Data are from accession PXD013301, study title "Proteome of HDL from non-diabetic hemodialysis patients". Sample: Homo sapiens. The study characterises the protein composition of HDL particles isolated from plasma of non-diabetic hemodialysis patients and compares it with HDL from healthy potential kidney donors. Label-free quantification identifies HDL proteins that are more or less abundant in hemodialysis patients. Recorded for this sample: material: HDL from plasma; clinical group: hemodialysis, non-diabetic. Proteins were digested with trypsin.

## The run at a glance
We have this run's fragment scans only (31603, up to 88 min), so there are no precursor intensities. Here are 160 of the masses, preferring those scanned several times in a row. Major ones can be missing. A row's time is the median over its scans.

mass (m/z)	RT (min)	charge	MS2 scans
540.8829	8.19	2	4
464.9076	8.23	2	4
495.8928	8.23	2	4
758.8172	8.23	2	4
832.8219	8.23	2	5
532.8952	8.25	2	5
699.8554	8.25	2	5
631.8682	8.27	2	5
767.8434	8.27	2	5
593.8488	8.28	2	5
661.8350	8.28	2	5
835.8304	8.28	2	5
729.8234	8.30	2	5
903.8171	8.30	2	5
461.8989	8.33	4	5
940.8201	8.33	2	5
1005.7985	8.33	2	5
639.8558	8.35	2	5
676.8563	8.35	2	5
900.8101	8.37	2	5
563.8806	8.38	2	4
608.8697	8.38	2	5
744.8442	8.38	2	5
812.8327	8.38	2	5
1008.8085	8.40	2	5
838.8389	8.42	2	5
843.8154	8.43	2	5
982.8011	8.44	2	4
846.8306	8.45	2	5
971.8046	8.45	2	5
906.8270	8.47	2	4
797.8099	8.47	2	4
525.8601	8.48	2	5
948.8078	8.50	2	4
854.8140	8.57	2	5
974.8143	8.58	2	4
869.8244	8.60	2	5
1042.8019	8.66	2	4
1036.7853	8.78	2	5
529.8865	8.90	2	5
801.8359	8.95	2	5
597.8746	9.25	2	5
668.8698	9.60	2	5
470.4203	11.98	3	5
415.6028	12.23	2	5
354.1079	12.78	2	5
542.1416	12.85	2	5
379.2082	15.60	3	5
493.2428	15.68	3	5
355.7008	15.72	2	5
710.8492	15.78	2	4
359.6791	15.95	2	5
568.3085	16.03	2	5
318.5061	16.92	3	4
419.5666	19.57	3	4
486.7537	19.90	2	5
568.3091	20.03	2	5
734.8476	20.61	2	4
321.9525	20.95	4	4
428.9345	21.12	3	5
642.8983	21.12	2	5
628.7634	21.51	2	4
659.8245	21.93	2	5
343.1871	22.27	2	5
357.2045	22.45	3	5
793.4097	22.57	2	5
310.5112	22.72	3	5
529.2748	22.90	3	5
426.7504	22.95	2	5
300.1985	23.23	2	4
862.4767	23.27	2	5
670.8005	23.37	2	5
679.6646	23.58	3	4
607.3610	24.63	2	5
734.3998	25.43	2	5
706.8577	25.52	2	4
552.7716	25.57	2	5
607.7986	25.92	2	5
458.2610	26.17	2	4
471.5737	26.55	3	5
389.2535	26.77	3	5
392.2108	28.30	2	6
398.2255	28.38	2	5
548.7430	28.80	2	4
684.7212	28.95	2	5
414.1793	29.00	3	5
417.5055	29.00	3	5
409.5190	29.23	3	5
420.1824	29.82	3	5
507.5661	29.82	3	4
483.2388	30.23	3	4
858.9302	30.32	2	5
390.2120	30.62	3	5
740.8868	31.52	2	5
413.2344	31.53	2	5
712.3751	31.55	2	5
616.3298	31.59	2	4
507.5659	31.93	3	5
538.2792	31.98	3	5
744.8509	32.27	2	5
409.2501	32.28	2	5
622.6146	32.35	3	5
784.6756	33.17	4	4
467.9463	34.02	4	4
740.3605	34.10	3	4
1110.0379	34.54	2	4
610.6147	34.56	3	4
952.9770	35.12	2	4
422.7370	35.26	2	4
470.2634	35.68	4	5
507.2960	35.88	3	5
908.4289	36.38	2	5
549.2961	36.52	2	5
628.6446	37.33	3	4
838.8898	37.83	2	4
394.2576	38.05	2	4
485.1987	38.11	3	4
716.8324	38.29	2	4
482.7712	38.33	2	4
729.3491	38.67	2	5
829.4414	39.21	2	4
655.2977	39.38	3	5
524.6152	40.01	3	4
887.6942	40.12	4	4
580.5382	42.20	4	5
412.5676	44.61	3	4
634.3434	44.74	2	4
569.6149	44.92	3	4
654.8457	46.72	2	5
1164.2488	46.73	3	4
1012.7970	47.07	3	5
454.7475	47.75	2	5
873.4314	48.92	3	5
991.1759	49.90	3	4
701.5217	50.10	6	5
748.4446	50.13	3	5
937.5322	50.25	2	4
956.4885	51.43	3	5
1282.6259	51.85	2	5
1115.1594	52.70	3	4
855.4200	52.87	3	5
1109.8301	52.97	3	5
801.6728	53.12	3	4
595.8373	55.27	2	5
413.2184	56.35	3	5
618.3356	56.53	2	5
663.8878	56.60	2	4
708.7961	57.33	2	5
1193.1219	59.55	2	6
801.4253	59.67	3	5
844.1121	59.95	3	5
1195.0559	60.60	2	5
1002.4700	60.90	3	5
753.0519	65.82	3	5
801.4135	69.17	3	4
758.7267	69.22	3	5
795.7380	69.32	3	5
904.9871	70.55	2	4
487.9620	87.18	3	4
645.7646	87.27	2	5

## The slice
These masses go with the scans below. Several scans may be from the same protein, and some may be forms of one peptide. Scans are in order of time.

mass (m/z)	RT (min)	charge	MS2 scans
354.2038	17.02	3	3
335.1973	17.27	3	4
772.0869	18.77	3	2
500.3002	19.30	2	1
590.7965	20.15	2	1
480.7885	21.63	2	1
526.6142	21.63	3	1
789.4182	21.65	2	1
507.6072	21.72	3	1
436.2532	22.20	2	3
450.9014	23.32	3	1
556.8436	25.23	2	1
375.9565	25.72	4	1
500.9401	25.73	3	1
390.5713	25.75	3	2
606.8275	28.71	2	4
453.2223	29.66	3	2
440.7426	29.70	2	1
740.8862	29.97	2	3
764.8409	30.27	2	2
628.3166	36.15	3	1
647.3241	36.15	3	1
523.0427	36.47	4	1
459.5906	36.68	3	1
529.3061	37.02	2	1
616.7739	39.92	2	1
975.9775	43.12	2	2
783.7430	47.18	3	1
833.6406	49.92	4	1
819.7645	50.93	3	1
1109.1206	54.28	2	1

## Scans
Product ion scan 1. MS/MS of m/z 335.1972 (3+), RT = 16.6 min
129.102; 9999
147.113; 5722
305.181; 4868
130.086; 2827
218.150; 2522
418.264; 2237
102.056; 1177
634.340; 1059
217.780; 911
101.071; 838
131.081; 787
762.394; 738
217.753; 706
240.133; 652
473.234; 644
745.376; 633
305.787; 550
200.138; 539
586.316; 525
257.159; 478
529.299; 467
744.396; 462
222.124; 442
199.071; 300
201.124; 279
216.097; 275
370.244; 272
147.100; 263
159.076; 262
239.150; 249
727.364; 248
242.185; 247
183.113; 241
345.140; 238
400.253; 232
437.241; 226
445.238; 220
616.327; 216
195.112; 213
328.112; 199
Candidates:
- IKQSELSAK: 99%
Protein: Apolipoprotein C-I (APOC1, P02654)
What each peak is: 129.10 y1-H2O, 147.11 y1, 305.18 y3, 130.09 y1-NH3, 218.15 y2, 418.26 y4, 102.06 imm(E), 634.34 y6, 101.07 imm(Q), 131.08 internal SA-CO, 762.39 y7, 473.23 internal KQSE, 745.38 y7-NH3, 200.14 y2-H2O, 586.32 b5, 257.16 internal KQ, 529.30 y5-H2O, 744.40 y7-H2O, 201.12 y2-NH3, 216.10 internal QS, 370.24 b3, 159.08 internal SA, 242.19 b2, 345.14 internal QSE, 400.25 y4-H2O, 437.24 y8-NH3^2, 616.33 y6-H2O

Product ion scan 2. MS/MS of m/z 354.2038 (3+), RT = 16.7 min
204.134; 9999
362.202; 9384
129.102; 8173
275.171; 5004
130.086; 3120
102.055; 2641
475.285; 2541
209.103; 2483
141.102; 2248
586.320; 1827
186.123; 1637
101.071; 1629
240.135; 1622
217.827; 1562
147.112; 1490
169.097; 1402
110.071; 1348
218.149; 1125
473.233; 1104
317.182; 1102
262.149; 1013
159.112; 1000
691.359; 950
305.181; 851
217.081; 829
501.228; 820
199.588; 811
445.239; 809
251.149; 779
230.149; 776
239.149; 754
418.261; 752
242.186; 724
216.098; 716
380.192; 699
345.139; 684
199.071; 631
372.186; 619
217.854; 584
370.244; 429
Candidates: unidentified

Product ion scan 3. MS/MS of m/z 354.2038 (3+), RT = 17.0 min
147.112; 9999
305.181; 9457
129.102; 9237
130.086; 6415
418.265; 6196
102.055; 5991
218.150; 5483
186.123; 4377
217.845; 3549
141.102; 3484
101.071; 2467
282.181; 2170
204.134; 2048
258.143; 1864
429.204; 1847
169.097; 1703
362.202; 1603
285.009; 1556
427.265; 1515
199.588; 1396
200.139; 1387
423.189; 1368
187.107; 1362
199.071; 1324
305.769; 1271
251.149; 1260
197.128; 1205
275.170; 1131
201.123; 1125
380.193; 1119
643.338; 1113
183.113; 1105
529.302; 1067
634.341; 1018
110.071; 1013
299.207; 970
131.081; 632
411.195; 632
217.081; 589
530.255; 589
Against scan 1, the neutral mass is about 57.02 Da heavier. The peaks in common include that scan's y1, y2, y3, y4 and y6. Moved by the same mass: scan 1's b2 to 299.21, b3 to 427.27, b5 to 643.34.
Candidates:
- [Carbamidomethyl]-IKQSELSAK: 50%
- IK[Carbamidomethyl]QSELSAK: 25%
- another sequence or form: 25%
Protein: Apolipoprotein C-I (APOC1, P02654), if the peptide is right
What each peak is (top candidate): 147.11 y1, 305.18 y3, 129.10 y1-H2O, 130.09 y1-NH3, 418.27 y4, 102.06 imm(E), 218.15 y2, 141.10 b2-H2O^2, 101.07 imm(Q), 282.18 b2-NH3, 427.27 b3, 200.14 y2-H2O, 199.07 internal SE-H2O, 201.12 y2-NH3, 643.34 b5, 529.30 y5-H2O, 634.34 y6, 299.21 b2, 217.08 internal SE

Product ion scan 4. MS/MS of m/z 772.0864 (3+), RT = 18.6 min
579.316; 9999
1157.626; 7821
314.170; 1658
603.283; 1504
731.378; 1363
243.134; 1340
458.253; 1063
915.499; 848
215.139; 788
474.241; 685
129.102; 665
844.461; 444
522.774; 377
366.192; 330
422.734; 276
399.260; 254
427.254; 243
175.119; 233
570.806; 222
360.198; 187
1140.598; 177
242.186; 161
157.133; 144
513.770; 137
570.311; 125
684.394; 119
Candidates: unknown

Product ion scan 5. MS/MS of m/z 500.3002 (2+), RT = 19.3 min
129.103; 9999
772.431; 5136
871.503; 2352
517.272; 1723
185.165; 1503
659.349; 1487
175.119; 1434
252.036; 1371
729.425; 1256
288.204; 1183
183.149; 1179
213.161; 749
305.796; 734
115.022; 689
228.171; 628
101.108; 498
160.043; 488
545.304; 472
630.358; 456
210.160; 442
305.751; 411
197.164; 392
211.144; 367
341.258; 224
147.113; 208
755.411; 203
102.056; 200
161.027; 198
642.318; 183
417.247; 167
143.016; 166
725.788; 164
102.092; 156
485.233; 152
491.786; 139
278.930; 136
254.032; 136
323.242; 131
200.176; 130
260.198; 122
Candidates:
- KVLNQELR: 99%
Protein: Apolipoprotein D (APOD, P05090)
What each peak is: 772.43 y6, 871.50 y7, 185.17 internal VL-CO, 659.35 y5, 175.12 y1, 288.20 y2, 213.16 internal VL, 228.17 b2, 101.11 a1, 545.30 y4, 210.16 b2-H2O, 211.14 b2-NH3, 341.26 b3, 755.41 y6-NH3, 102.06 imm(E), 642.32 y5-NH3, 417.25 y3, 485.23 internal LNQE, 491.79 precursor-NH3^2, 323.24 b3-H2O, 200.18 a2

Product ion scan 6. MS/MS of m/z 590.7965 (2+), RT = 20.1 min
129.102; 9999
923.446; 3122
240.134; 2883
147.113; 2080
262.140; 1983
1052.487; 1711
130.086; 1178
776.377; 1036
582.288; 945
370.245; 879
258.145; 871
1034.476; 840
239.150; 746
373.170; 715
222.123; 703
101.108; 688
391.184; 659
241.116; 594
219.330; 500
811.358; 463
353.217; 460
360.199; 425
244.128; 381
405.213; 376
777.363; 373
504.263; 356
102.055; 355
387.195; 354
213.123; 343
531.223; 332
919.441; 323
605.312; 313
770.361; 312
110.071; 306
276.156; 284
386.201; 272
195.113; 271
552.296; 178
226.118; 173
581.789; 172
Candidates:
- KEFGNTLEDK: 99%
Protein: Apolipoprotein C-I (APOC1, P02654)
What each peak is: 129.10 y1-H2O, 923.45 y8, 240.13 b2-H2O, 147.11 y1, 262.14 y2, 1052.49 y9, 130.09 y1-NH3, 776.38 y7, 258.15 b2, 1034.48 b9, 373.17 y3-H2O, 101.11 a1, 391.18 y3, 241.12 b2-NH3, 244.13 y2-H2O, 405.21 b3, 504.26 y4, 102.06 imm(E), 605.31 y5, 386.20 internal GNTL, 581.79 precursor-H2O^2

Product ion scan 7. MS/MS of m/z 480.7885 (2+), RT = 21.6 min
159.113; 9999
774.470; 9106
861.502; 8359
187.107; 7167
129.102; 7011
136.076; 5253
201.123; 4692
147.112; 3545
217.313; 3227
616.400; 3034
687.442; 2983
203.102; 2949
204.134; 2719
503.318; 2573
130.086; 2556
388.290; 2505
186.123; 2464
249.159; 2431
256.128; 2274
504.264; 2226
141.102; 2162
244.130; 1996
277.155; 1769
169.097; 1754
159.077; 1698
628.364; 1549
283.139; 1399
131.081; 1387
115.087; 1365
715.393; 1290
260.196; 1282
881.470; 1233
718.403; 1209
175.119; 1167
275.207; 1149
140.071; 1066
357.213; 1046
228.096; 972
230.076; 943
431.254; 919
Candidates:
- VSSALDKLK: 99%
Protein: Apolipoprotein C-I (APOC1, P02654)
What each peak is: 159.11 a2, 774.47 y7, 861.50 y8, 187.11 b2, 129.10 y1-H2O, 147.11 y1, 616.40 y5, 687.44 y6, 503.32 y4, 130.09 y1-NH3, 388.29 y3, 256.13 b3-H2O, 244.13 internal DK, 169.10 b2-H2O, 159.08 internal SA, 131.08 internal SA-CO, 260.20 y2, 357.21 internal LDK, 431.25 y8^2

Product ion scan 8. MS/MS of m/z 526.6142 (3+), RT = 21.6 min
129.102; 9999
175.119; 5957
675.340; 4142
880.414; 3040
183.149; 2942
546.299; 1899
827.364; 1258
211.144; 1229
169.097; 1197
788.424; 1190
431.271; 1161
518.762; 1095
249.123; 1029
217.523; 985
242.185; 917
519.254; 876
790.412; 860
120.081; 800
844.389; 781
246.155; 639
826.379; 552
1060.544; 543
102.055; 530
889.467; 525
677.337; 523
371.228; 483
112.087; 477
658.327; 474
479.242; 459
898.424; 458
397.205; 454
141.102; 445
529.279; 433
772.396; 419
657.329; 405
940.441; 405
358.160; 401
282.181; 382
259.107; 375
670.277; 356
Candidates:
- LKEFGNTLEDK[Carbamidomethyl]AR: 85%
- another sequence or form: 15%
Protein: Apolipoprotein C-I (APOC1, P02654)
What each peak is: 175.12 y1, 675.34 y5, 546.30 y4, 788.42 y6, 431.27 y3, 242.19 b2, 790.41 b7, 120.08 imm(F), 246.16 y2, 1060.54 y9, 102.06 imm(E), 889.47 y7, 371.23 b3, 112.09 imm(R-NH3), 772.40 b7-H2O, 657.33 y5-H2O, 358.16 internal LED

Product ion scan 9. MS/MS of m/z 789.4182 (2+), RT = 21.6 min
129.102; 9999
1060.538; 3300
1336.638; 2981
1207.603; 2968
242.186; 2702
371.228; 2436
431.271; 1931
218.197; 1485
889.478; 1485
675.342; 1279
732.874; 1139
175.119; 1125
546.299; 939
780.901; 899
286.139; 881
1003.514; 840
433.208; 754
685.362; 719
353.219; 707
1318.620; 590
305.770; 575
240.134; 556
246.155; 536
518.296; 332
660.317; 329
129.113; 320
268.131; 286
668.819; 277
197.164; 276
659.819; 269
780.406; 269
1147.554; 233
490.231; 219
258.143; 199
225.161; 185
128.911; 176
Same neutral mass as scan 8, at another charge and at about the same time. Shared peaks include scan 8's b3, y1, y2, y3, y4, y5, y7 and y9.
Candidates:
- LKEFGNTLEDK[Carbamidomethyl]AR: 90%
Protein: Apolipoprotein C-I (APOC1, P02654)
What each peak is: 1060.54 y9, 1336.64 y11, 1207.60 y10, 242.19 b2, 371.23 b3, 431.27 y3, 889.48 y7, 675.34 y5, 732.87 y12^2, 175.12 y1, 546.30 y4, 780.90 precursor-NH3^2, 1003.51 y8, 353.22 b3-H2O, 240.13 internal KE-H2O, 246.16 y2, 518.30 b4, 660.32 y11-NH3^2, 129.11 imm(R), 659.82 y11-H2O^2, 780.41 precursor-H2O^2, 1147.55 b10, 258.14 internal KE, 225.16 b2-NH3

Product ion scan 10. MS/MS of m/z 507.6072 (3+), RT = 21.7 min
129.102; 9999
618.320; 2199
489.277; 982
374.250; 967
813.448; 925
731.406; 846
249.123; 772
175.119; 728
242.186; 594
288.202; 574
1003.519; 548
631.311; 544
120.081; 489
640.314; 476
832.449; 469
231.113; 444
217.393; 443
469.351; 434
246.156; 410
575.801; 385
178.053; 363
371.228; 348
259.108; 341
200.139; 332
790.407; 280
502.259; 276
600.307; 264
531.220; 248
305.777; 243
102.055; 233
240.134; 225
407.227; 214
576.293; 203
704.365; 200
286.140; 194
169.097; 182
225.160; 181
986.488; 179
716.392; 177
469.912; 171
Relative to scan 8, the neutral mass is about 57.02 Da lighter. Shared peaks include scan 8's b2, b3, b7, y1 and y2. Moved by the same mass: that scan's y3 to 374.25, y4 to 489.28, y5 to 618.32, y6 to 731.41, y7 to 832.45.
Candidates:
- LKEFGNTLEDKAR: 99%
Protein: Apolipoprotein C-I (APOC1, P02654)
What each peak is: 618.32 y5, 489.28 y4, 374.25 y3, 731.41 y6, 175.12 y1, 242.19 b2, 1003.52 y9, 631.31 y11-H2O^2, 120.08 imm(F), 640.31 y11^2, 832.45 y7, 246.16 y2, 575.80 y10^2, 371.23 b3, 200.14 internal KA, 790.41 b7, 502.26 y9^2, 600.31 y5-H2O, 102.06 imm(E), 704.37 y12^2, 225.16 b2-NH3, 986.49 y9-NH3, 469.91 y12^3

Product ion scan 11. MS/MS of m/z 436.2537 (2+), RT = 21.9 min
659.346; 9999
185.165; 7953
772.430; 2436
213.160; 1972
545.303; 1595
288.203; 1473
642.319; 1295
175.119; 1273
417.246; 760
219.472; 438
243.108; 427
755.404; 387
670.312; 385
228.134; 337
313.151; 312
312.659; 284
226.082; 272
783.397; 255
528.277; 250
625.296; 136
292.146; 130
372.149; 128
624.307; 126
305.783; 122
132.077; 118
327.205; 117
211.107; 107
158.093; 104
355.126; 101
Relative to scan 5, the neutral mass is about 128.09 Da lighter. The peaks in common include scan 5's y1, y2, y3, y4, y5 and y6. Shifted by that mass: scan 5's b3 to 213.16 (b2 here).
Candidates:
- VLNQELR: 99%
Protein: Apolipoprotein D (APOD, P05090)
What each peak is: 659.35 y5, 185.17 a2, 772.43 y6, 213.16 b2, 545.30 y4, 288.20 y2, 642.32 y5-NH3, 175.12 y1, 417.25 y3, 243.11 internal NQ, 755.40 y6-NH3, 228.13 internal LN, 528.28 y4-NH3, 372.15 internal NQE, 327.21 b3, 158.09 y1-NH3

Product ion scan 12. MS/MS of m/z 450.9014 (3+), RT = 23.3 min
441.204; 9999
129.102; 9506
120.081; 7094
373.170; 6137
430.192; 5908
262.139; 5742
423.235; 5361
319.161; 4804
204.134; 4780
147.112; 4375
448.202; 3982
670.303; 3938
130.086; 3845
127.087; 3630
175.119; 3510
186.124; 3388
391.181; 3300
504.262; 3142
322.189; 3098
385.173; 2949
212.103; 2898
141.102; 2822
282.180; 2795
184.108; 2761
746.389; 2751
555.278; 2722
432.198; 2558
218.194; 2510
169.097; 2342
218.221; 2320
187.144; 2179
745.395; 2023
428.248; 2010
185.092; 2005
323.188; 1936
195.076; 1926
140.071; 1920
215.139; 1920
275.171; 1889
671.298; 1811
Compared with scan 6, the neutral mass is about 170.10 Da heavier. Recurring here: that scan's y1, y2, y3 and y4. Moved by the same mass: scan 6's b2 to 428.25 (b3 here).
Candidates:
- [Carbamidomethyl]-LKEFGNTLEDK: 60%
- LK[Carbamidomethyl]EFGNTLEDK: 10%
- another sequence or form: 30%
Protein: Apolipoprotein C-I (APOC1, P02654), if the peptide is right
What each peak is (top candidate): 129.10 y1-H2O, 120.08 imm(F), 373.17 y3-H2O, 262.14 y2, 147.11 y1, 130.09 y1-NH3, 391.18 y3, 504.26 y4, 141.10 b2-H2O^2, 282.18 b2-NH3, 428.25 b3

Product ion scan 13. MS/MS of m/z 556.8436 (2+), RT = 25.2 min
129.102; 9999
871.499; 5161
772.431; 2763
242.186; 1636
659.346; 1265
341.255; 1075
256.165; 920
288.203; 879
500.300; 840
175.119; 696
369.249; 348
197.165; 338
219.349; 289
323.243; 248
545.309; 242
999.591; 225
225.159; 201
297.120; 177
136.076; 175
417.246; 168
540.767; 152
Compared with scan 5, this peptide measures about 113.09 Da heavier. Shared peaks include that scan's y1, y2, y3, y4, y5, y6 and y7. Moved by the same mass: that scan's b2 to 341.26 (b3 here).
Candidates:
- IKVLNQELR: 99%
Protein: Apolipoprotein D (APOD, P05090)
What each peak is: 871.50 y7, 772.43 y6, 242.19 b2, 659.35 y5, 341.26 b3, 288.20 y2, 500.30 y8^2, 175.12 y1, 323.24 b3-H2O, 545.31 y4, 999.59 y8, 225.16 b2-NH3, 417.25 y3

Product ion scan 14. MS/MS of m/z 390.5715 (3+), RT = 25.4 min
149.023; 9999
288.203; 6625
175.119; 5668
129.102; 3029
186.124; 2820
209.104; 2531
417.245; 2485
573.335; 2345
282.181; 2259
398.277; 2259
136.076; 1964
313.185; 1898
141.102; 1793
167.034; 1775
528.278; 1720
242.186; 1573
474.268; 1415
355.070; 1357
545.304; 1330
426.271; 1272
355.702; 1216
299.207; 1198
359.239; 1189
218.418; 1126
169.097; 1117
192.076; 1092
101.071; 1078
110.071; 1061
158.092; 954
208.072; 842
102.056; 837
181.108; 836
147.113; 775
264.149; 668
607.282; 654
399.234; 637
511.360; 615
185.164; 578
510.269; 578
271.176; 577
Relative to scan 13, this peptide measures about 57.02 Da heavier. Recurring here: that scan's y1, y2, y3 and y4. Shifted by that mass: that scan's b2 to 299.21, b3 to 398.28.
Candidates:
- [Carbamidomethyl]-IKVLNQELR: 60%
- IK[Carbamidomethyl]VLNQELR: 10%
- another sequence or form: 30%
Protein: Apolipoprotein D (APOD, P05090), if the peptide is right
What each peak is (top candidate): 288.20 y2, 175.12 y1, 417.25 y3, 282.18 b2-NH3, 398.28 b3, 141.10 b2-H2O^2, 528.28 y4-NH3, 545.30 y4, 299.21 b2, 101.07 imm(Q), 158.09 y1-NH3, 102.06 imm(E), 264.15 y4-H2O^2, 399.23 y3-H2O, 511.36 b4, 271.18 y2-NH3

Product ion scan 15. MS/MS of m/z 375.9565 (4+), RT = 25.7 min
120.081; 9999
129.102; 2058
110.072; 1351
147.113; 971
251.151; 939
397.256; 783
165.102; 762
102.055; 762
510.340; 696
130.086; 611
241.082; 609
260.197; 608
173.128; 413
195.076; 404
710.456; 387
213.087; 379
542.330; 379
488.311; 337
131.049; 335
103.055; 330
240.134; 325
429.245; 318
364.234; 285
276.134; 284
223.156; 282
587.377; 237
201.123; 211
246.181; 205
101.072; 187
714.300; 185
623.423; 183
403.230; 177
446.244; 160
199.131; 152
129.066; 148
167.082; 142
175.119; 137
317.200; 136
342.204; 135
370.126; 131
Candidates:
- FQEEEKSLLHLK: 99%
Protein: Serum paraoxonase/arylesterase 1 (PON1, P27169)
What each peak is: 120.08 imm(F), 129.10 y1-H2O, 110.07 imm(H), 147.11 y1, 251.15 internal LH, 397.26 y3, 102.06 imm(E), 510.34 y4, 130.09 y1-NH3, 260.20 y2, 173.13 internal SL-CO, 710.46 y6, 364.23 internal LLH, 276.13 b2, 223.16 internal LH-CO, 201.12 internal SL, 101.07 imm(Q), 623.42 y5, 199.13 y3^2

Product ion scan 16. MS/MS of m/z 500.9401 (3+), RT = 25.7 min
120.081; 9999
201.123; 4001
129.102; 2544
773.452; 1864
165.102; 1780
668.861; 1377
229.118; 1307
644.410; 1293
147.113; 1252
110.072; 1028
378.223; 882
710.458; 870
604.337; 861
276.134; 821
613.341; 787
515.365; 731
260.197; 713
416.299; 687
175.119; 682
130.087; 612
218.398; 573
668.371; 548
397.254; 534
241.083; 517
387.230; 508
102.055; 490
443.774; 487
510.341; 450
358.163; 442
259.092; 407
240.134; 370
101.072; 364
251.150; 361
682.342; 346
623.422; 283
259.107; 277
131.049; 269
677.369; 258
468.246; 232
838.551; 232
The same neutral mass as scan 15, in a different charge state and at about the same time. Shared peaks include scan 15's b2, y1, y2, y3, y4, y5 and y6.
Candidates:
- FQEEEKSLLHLK: 99%
Protein: Serum paraoxonase/arylesterase 1 (PON1, P27169)
What each peak is: 120.08 imm(F), 201.12 internal SL, 129.10 y1-H2O, 147.11 y1, 110.07 imm(H), 710.46 y6, 604.34 y10-H2O^2, 276.13 b2, 613.34 y10^2, 260.20 y2, 130.09 y1-NH3, 668.37 y11-H2O^2, 397.25 y3, 241.08 internal EE-H2O, 102.06 imm(E), 510.34 y4, 259.09 internal EE, 101.07 imm(Q), 251.15 internal LH, 623.42 y5, 259.11 b2-NH3, 677.37 y11^2, 838.55 y7

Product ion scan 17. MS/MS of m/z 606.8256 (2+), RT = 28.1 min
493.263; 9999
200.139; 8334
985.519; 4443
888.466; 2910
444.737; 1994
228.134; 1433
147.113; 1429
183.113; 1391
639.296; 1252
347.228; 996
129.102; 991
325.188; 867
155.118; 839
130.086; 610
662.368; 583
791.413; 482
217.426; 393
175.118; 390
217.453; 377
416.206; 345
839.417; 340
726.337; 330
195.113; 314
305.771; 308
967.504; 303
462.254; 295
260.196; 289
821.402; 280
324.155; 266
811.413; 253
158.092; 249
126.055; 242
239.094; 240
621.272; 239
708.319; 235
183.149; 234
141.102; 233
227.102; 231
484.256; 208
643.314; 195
Candidates:
- NLPPETVDSLK: 99%
Protein: Apolipoprotein D (APOD, P05090)
What each peak is: 493.26 y9^2, 200.14 a2, 985.52 y9, 888.47 y8, 444.74 y8^2, 228.13 b2, 147.11 y1, 639.30 internal PPETVD, 347.23 y3, 129.10 y1-H2O, 325.19 b3, 130.09 y1-NH3, 662.37 y6, 791.41 y7, 195.11 internal PP, 967.50 y9-H2O, 462.25 y4, 260.20 y2, 324.16 internal PPE, 227.10 internal PE, 484.26 y9-H2O^2

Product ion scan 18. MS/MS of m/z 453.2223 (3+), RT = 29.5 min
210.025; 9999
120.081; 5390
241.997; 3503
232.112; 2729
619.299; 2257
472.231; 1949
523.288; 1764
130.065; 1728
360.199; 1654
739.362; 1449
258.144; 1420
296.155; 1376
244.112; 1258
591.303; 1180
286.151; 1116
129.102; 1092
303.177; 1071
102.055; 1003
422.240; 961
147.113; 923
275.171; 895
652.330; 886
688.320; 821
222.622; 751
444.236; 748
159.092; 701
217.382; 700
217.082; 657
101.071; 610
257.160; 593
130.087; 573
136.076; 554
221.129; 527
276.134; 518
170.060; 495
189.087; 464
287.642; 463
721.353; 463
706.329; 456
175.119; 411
Candidates:
- REWFSETFQK: 99%
Protein: Apolipoprotein C-I (APOC1, P02654)
What each peak is: 120.08 imm(F), 619.30 b4, 472.23 b3, 523.29 y4, 739.36 y6, 258.14 y2-NH3, 591.30 a4, 286.15 b2, 129.10 y1-H2O, 102.06 imm(E), 422.24 y3, 147.11 y1, 275.17 y2, 652.33 y5, 688.32 b5-H2O, 444.24 a3, 159.09 imm(W), 217.08 internal SE, 101.07 imm(Q), 257.16 y2-H2O, 130.09 y1-NH3, 276.13 internal FQ, 189.09 internal SE-CO, 721.35 y6-H2O, 706.33 b5

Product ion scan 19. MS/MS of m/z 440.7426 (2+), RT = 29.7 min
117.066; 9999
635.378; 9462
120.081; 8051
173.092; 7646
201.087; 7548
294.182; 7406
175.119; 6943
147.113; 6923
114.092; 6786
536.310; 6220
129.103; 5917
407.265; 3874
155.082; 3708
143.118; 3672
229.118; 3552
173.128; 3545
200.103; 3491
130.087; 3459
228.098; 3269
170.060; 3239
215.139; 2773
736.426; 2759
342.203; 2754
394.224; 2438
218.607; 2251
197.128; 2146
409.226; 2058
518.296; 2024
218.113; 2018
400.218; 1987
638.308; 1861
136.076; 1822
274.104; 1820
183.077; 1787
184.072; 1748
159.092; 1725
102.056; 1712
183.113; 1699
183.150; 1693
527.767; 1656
Candidates:
- [Carbamidomethyl]-STVELFK: 45%
- [Carbamidomethyl]-STVEIFK: 45%
Protein: Serum paraoxonase/arylesterase 1 (PON1, P27169) (or a close relative)
What each peak is (top candidate): 117.07 a1, 635.38 y5, 120.08 imm(F), 294.18 y2, 147.11 y1, 536.31 y4, 129.10 y1-H2O, 407.27 y3, 229.12 internal VE, 130.09 y1-NH3, 228.10 b2-H2O, 736.43 y6, 342.20 internal VEL, 518.30 y4-H2O, 218.11 a2, 102.06 imm(E)

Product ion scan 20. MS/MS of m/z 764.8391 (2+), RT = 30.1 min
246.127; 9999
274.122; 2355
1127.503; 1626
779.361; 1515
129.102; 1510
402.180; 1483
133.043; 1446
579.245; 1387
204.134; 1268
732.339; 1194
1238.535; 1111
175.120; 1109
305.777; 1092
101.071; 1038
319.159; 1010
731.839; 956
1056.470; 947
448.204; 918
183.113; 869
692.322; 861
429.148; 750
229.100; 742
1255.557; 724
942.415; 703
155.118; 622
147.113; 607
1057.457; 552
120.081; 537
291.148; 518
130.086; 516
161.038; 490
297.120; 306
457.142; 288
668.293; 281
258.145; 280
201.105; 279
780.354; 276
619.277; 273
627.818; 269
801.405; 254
Candidates:
- C[Carbamidomethyl]IQANYSLMEN[Deamidated]GK: 99%
Protein: Apolipoprotein D (APOD, P05090)
What each peak is: 246.13 a2, 274.12 b2, 1127.50 y10, 779.36 y7, 129.10 y1-H2O, 402.18 b3, 133.04 a1, 579.25 y5, 204.13 y2, 1238.54 y11-NH3, 101.07 imm(Q), 319.16 y3, 1056.47 y9, 448.20 y4, 692.32 y6, 1255.56 y11, 942.42 y8, 147.11 y1, 130.09 y1-NH3, 619.28 y11-H2O^2

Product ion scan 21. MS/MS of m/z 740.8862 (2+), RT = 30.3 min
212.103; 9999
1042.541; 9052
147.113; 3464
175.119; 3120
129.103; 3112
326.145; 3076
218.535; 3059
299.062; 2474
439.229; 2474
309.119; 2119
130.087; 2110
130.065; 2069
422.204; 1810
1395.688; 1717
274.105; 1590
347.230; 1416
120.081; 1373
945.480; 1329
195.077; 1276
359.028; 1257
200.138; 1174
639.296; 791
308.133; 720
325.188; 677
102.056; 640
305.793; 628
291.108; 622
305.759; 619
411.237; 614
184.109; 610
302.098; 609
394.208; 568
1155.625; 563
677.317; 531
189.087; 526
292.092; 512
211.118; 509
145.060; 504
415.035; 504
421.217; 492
Candidates:
- NPNLPPE[Carbamidomethyl]TVDSLK: 40%
- NPNLPPETVD[Carbamidomethyl]SLK: 30%
- another sequence or form: 30%
Protein: Apolipoprotein D (APOD, P05090), if the peptide is right
What each peak is (top candidate): 212.10 b2, 1042.54 y9, 147.11 y1, 129.10 y1-H2O, 326.15 b3, 439.23 b4, 309.12 b3-NH3, 130.09 y1-NH3, 422.20 b4-NH3, 347.23 y3, 945.48 y8, 195.08 b2-NH3, 308.13 b3-H2O, 325.19 internal PNL, 411.24 a4, 184.11 a2, 1155.63 y10, 421.22 b4-H2O

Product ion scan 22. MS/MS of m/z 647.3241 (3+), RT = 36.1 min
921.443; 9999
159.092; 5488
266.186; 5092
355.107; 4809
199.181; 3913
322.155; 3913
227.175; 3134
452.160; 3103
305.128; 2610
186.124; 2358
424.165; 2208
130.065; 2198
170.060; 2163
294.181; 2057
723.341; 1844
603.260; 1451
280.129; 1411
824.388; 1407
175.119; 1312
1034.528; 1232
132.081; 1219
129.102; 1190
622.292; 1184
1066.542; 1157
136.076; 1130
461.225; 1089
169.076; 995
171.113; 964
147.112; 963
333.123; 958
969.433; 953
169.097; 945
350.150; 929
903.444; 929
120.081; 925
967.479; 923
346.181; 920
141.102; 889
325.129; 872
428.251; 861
Candidates:
- WYEIEK[Carbamidomethyl]IPTTFENGR: 30%
- WYE[Carbamidomethyl]IEKIPTTFENGR: 20%
- WYEIE[Carbamidomethyl]KIPTTFENGR: 20%
- another sequence or form: 30%
Protein: Apolipoprotein D (APOD, P05090), if the peptide is right
What each peak is (top candidate): 921.44 y8, 159.09 imm(W), 322.16 a2, 723.34 y6, 824.39 y7, 175.12 y1, 1034.53 y9, 622.29 y5, 136.08 imm(Y), 461.23 y8^2, 350.15 b2, 120.08 imm(F), 346.18 y3, 428.25 internal IEK[Carbamidomethyl]

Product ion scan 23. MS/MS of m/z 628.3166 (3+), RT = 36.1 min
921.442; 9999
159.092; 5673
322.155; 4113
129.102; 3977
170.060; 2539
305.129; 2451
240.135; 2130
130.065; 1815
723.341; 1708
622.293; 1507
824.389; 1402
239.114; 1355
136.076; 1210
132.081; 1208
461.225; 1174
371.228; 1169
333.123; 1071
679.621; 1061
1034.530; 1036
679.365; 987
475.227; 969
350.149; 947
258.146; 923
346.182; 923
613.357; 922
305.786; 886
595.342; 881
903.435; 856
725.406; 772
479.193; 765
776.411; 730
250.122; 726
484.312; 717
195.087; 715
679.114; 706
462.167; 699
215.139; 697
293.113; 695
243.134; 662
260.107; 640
Candidates:
- WYEIEKIPTTFENGR: 99%
Protein: Apolipoprotein D (APOD, P05090)
What each peak is: 921.44 y8, 159.09 imm(W), 322.16 a2, 240.14 internal EK-H2O, 723.34 y6, 622.29 y5, 824.39 y7, 136.08 imm(Y), 461.23 y8^2, 371.23 internal IEK, 1034.53 y9, 475.23 y4, 350.15 b2, 258.15 internal EK, 346.18 y3, 903.44 y8-H2O, 479.19 b3, 484.31 internal IEKI, 215.14 internal EI-CO, 293.11 internal YE, 243.13 internal EI

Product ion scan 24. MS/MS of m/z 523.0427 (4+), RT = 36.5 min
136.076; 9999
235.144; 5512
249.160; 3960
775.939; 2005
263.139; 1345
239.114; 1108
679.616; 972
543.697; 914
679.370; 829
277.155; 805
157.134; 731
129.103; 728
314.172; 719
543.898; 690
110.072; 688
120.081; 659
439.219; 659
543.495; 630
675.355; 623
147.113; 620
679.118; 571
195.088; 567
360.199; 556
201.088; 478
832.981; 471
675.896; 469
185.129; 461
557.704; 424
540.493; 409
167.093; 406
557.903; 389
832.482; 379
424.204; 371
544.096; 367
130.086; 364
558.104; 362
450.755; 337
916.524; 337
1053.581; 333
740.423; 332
Candidates:
- YVYIAELLAHKIHVYEK: 99%
Protein: Serum paraoxonase/arylesterase 1 (PON1, P27169)
What each peak is: 136.08 imm(Y), 235.14 a2, 249.16 internal YI-CO, 775.94 y13^2, 263.14 b2, 277.16 internal YI, 157.13 internal IA-CO, 129.10 y1-H2O, 314.17 internal IAE, 110.07 imm(H), 439.22 y3, 147.11 y1, 201.09 internal AE, 832.98 y14^2 isotope, 675.90 y11^2, 185.13 internal IA, 832.48 y14^2, 130.09 y1-NH3, 916.52 y7, 1053.58 y8, 740.42 y12^2

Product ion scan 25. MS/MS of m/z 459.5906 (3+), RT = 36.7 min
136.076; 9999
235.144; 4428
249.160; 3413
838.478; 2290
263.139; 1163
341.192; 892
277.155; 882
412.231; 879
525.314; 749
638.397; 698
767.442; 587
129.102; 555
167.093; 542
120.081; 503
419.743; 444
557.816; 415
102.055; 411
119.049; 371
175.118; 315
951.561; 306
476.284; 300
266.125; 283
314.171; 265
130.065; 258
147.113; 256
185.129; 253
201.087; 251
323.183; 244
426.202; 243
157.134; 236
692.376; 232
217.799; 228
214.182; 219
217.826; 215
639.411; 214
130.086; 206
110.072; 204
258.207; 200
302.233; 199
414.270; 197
Relative to scan 24, the neutral mass is about 712.39 Da lighter. Recurring here: that scan's b2 and y1. Moved by the same mass, divided by the ion's charge: scan 24's y8 to 341.19 (y2 here), y13^2 to 419.74 (y7^2 here), y14^2 to 476.28 (y8^2 here).
Candidates:
- YVYIAELLAH[Carbamidomethyl]K: 90%
Protein: Serum paraoxonase/arylesterase 1 (PON1, P27169)
What each peak is: 136.08 imm(Y), 235.14 a2, 249.16 internal YI-CO, 838.48 y7, 263.14 b2, 341.19 y2, 277.16 internal YI, 412.23 y3, 525.31 y4, 638.40 y5, 767.44 y6, 129.10 y1-H2O, 419.74 y7^2, 557.82 y9^2, 102.06 imm(E), 951.56 y8, 476.28 y8^2, 266.13 internal AH[Carbamidomethyl], 314.17 internal IAE, 147.11 y1, 185.13 internal IA, 201.09 internal AE, 323.18 y2-H2O, 426.20 b3, 157.13 internal IA-CO, 130.09 y1-NH3, 110.07 imm(H)

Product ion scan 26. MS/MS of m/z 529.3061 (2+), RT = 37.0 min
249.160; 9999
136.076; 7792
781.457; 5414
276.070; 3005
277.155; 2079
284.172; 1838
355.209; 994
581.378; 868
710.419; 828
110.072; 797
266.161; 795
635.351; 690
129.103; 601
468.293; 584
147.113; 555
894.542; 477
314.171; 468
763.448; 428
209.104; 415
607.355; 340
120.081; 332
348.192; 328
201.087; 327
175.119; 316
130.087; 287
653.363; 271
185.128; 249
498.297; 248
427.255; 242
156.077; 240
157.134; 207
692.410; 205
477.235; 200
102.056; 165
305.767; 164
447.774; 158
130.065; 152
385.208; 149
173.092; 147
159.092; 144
Candidates:
- YIAELLAHK: 99%
Protein: Serum paraoxonase/arylesterase 1 (PON1, P27169)
What each peak is: 249.16 a2, 136.08 imm(Y), 781.46 y7, 277.16 b2, 284.17 y2, 355.21 y3, 581.38 y5, 710.42 y6, 110.07 imm(H), 266.16 y2-H2O, 129.10 y1-H2O, 468.29 y4, 147.11 y1, 894.54 y8, 314.17 internal IAE, 763.45 y7-H2O, 209.10 internal AH, 348.19 b3, 201.09 internal AE, 130.09 y1-NH3, 185.13 internal IA, 427.26 internal IAEL, 157.13 internal IA-CO, 692.41 y6-H2O, 477.24 b4, 102.06 imm(E), 447.77 y8^2, 173.09 internal AE-CO

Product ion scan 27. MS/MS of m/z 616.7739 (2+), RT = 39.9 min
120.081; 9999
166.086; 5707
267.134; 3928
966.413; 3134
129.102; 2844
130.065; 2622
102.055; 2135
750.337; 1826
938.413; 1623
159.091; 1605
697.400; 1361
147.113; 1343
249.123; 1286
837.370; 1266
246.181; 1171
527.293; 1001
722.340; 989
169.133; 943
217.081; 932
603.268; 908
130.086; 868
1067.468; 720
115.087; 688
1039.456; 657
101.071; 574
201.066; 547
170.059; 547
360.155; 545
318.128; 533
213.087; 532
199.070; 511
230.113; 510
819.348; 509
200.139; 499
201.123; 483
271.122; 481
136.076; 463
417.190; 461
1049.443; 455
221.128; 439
Candidates:
- MREWFSETF: 99%
Protein: Apolipoprotein C-I (APOC1, P02654)
What each peak is: 120.08 imm(F), 166.09 y1, 267.13 y2, 966.41 b7, 102.06 imm(E), 750.34 b5, 938.41 a7, 159.09 imm(W), 249.12 y2-H2O, 837.37 b6, 722.34 a5, 217.08 internal SE, 603.27 b4, 1067.47 b8, 318.13 internal SET, 199.07 internal SE-H2O, 271.12 b2-NH3, 417.19 b3, 1049.44 b8-H2O

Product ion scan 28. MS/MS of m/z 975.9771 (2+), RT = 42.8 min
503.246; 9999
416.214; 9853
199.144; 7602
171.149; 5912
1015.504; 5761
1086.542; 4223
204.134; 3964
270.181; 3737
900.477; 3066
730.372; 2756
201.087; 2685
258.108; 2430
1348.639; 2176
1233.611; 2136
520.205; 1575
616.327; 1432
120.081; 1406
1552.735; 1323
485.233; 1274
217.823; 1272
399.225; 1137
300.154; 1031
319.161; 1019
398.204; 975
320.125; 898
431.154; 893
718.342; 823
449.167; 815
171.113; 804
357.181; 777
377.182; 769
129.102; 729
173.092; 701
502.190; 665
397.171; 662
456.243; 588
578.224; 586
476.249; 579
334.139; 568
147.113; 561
Candidates:
- VVAEGFDFAN[Deamidated]GINISPDGK: 99%
Protein: Serum paraoxonase/arylesterase 1 (PON1, P27169)
What each peak is: 503.25 y5, 416.21 y4, 199.14 b2, 171.15 a2, 1015.50 y10, 1086.54 y11, 204.13 y2, 270.18 b3, 900.48 y9, 730.37 y7, 201.09 internal AE, 258.11 internal AEG, 1348.64 y13, 1233.61 y12, 616.33 y6, 120.08 imm(F), 1552.74 y15, 485.23 y5-H2O, 399.23 b4, 300.15 internal VAE, 319.16 y3, 398.20 y4-H2O, 320.13 internal GFD, 718.34 b7, 449.17 internal EGFD, 171.11 internal VA, 129.10 y1-H2O, 173.09 internal AE-CO, 456.24 b5, 334.14 internal EGF, 147.11 y1

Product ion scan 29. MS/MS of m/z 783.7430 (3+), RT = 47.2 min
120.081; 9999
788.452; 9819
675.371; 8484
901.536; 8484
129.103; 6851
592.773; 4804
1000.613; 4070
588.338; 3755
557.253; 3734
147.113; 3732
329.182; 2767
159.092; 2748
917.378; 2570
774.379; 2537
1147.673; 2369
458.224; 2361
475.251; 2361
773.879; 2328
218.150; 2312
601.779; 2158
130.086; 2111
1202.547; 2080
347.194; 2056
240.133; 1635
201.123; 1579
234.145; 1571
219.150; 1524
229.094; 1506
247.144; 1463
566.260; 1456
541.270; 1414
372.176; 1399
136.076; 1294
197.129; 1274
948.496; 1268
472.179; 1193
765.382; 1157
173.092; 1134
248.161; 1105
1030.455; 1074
Candidates:
- NNNEKDMALTAFVLISLQEAK: 99%
Protein: Complement C3 (C3, P01024)
What each peak is: 120.08 imm(F), 788.45 y7, 675.37 y6, 901.54 y8, 129.10 y1-H2O, 592.77 b11-H2O^2, 1000.61 y9, 588.34 y5, 557.25 b10-H2O^2, 147.11 y1, 329.18 y3-H2O, 917.38 b8, 1147.67 y10, 458.22 y4-NH3, 475.25 y4, 218.15 y2, 601.78 b11^2, 130.09 y1-NH3, 1202.55 b11, 347.19 y3, 201.12 y2-NH3, 219.15 internal FV-CO, 229.09 b2, 247.14 internal FV, 566.26 b10^2, 472.18 b4, 173.09 internal TA, 1030.46 b9

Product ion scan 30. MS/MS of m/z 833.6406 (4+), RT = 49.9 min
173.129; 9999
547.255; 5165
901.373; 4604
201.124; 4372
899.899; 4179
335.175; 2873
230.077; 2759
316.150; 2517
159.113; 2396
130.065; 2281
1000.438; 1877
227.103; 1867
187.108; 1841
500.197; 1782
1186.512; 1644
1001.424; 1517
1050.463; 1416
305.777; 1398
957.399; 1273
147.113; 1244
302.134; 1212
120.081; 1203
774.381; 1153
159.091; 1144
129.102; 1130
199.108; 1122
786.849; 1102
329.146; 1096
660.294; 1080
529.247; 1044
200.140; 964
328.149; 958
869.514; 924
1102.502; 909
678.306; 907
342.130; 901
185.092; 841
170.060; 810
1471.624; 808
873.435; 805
Candidates:
- SLDFNTLVDNISVDPETGDLWVGC[Carbamidomethyl]HPN[Deamidated]GMK: 90%
Protein: Serum paraoxonase/arylesterase 1 (PON1, P27169)
What each peak is: 173.13 a2, 547.26 y5, 901.37 y8, 201.12 b2, 899.90 y16^2, 335.18 y3, 230.08 internal DN, 316.15 b3, 159.11 internal SV-CO, 1000.44 y9, 227.10 internal PE, 187.11 internal SV, 500.20 internal PETGD, 1186.51 y10, 1050.46 y19^2, 147.11 y1, 302.13 internal SVD, 120.08 imm(F), 159.09 imm(W), 129.10 y1-H2O, 199.11 internal PE-CO, 786.85 y14^2, 329.15 internal VDN, 660.29 b6-H2O, 328.15 internal PET, 1102.50 b10-NH3, 678.31 b6, 342.13 internal DPE, 873.44 b8-NH3

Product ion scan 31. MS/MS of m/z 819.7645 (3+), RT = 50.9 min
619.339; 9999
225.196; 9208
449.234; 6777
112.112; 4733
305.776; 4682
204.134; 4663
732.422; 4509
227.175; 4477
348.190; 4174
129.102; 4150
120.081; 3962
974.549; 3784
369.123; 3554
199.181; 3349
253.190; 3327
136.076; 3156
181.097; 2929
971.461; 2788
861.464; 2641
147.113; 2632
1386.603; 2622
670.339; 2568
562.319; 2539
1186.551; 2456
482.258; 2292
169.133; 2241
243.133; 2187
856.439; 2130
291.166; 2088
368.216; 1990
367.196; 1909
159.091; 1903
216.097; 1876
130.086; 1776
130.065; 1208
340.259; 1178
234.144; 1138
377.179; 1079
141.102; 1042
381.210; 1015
Candidates: none found

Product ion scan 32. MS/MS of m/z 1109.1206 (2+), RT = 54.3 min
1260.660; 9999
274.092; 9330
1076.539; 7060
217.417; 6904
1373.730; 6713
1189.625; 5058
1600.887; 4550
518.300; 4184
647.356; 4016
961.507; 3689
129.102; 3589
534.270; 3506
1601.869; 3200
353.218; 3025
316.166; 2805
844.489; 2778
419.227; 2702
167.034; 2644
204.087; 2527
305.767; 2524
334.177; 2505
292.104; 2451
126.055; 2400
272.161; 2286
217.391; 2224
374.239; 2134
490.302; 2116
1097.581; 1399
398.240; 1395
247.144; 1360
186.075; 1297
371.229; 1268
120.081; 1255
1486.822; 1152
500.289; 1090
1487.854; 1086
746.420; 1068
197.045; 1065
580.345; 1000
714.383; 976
Candidates:
- VFSLAVNLIAIDSQVLC[Carbamidomethyl]GAVK: 99%
Protein: Complement C3 (C3, P01024)
What each peak is: 1260.66 y12, 1076.54 y10, 1373.73 y13, 1189.63 y11, 1600.89 y15, 518.30 b5, 647.36 y6, 961.51 y9, 129.10 y1-H2O, 534.27 y5, 316.17 b3-H2O, 844.49 b8, 419.23 internal FSLA, 334.18 b3, 272.16 internal SLA, 374.24 y4, 490.30 a5, 398.24 internal LAVN, 247.14 b2, 371.23 internal SLAV, 120.08 imm(F), 1486.82 y14, 500.29 b5-H2O, 746.42 y7, 714.38 b7-NH3

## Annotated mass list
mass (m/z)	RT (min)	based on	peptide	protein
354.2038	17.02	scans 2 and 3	[Carbamidomethyl]-IKQSELSAK (uncertain)	APOC1, if the peptide is right
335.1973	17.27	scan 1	IKQSELSAK	APOC1
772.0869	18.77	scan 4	no label	-
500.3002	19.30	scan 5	KVLNQELR	APOD
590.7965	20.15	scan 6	KEFGNTLEDK	APOC1
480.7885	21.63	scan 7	VSSALDKLK	APOC1
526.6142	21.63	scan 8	LKEFGNTLEDK[Carbamidomethyl]AR	APOC1
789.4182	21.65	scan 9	LKEFGNTLEDK[Carbamidomethyl]AR	APOC1
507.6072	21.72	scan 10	LKEFGNTLEDKAR	APOC1
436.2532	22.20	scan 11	VLNQELR	APOD
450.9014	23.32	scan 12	[Carbamidomethyl]-LKEFGNTLEDK (uncertain)	APOC1, if the peptide is right
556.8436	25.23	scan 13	IKVLNQELR	APOD
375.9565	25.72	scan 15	FQEEEKSLLHLK	PON1
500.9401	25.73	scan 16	FQEEEKSLLHLK	PON1
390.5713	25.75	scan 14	[Carbamidomethyl]-IKVLNQELR (uncertain)	APOD, if the peptide is right
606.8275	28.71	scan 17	NLPPETVDSLK	APOD
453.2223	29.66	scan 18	REWFSETFQK	APOC1
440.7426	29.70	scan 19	[Carbamidomethyl]-STVELFK (I or L uncertain)	PON1 (or a close relative)
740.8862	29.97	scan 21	NPNLPPE[Carbamidomethyl]TVDSLK (only a guess)	APOD, if the peptide is right
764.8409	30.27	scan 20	C[Carbamidomethyl]IQANYSLMEN[Deamidated]GK	APOD
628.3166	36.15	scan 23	WYEIEKIPTTFENGR	APOD
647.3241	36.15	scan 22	WYEIEK[Carbamidomethyl]IPTTFENGR (only a guess)	APOD, if the peptide is right
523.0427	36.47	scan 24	YVYIAELLAHKIHVYEK	PON1
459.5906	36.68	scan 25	YVYIAELLAH[Carbamidomethyl]K	PON1
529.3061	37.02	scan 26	YIAELLAHK	PON1
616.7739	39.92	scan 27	MREWFSETF	APOC1
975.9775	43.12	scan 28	VVAEGFDFAN[Deamidated]GINISPDGK	PON1
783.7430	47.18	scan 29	NNNEKDMALTAFVLISLQEAK	C3
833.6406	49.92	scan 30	SLDFNTLVDNISVDPETGDLWVGC[Carbamidomethyl]HPN[Deamidated]GMK	PON1
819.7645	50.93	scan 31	no label	-
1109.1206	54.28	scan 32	VFSLAVNLIAIDSQVLC[Carbamidomethyl]GAVK	C3

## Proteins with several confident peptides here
- Scans 1, 6, 7, 8, 9, 10, 18 and 27: 6 peptides of Apolipoprotein C-I (APOC1, P02654). These scans cover residues 30-49 and 55-74 of its 83 residues. Scans 3 and 12 may belong here too.
- Scans 5, 11, 13, 17, 20 and 23: 6 peptides of Apolipoprotein D (APOD, P05090). These scans cover residues 46-82 and 154-164 of its 189 residues. Scans 14, 21 and 22 may belong here too.
- Scans 15, 16, 19, 24, 25, 26, 28 and 30: 7 peptides of Serum paraoxonase/arylesterase 1 (PON1, P27169). These scans cover residues 139-157, 215-250 and 261-290 of its 355 residues. 1 of the peptides could also come from a close relative.
- Scans 29 and 32: 2 peptides of Complement C3 (C3, P01024). These scans cover residues 1085-1105 and 1135-1155 of its 1663 residues.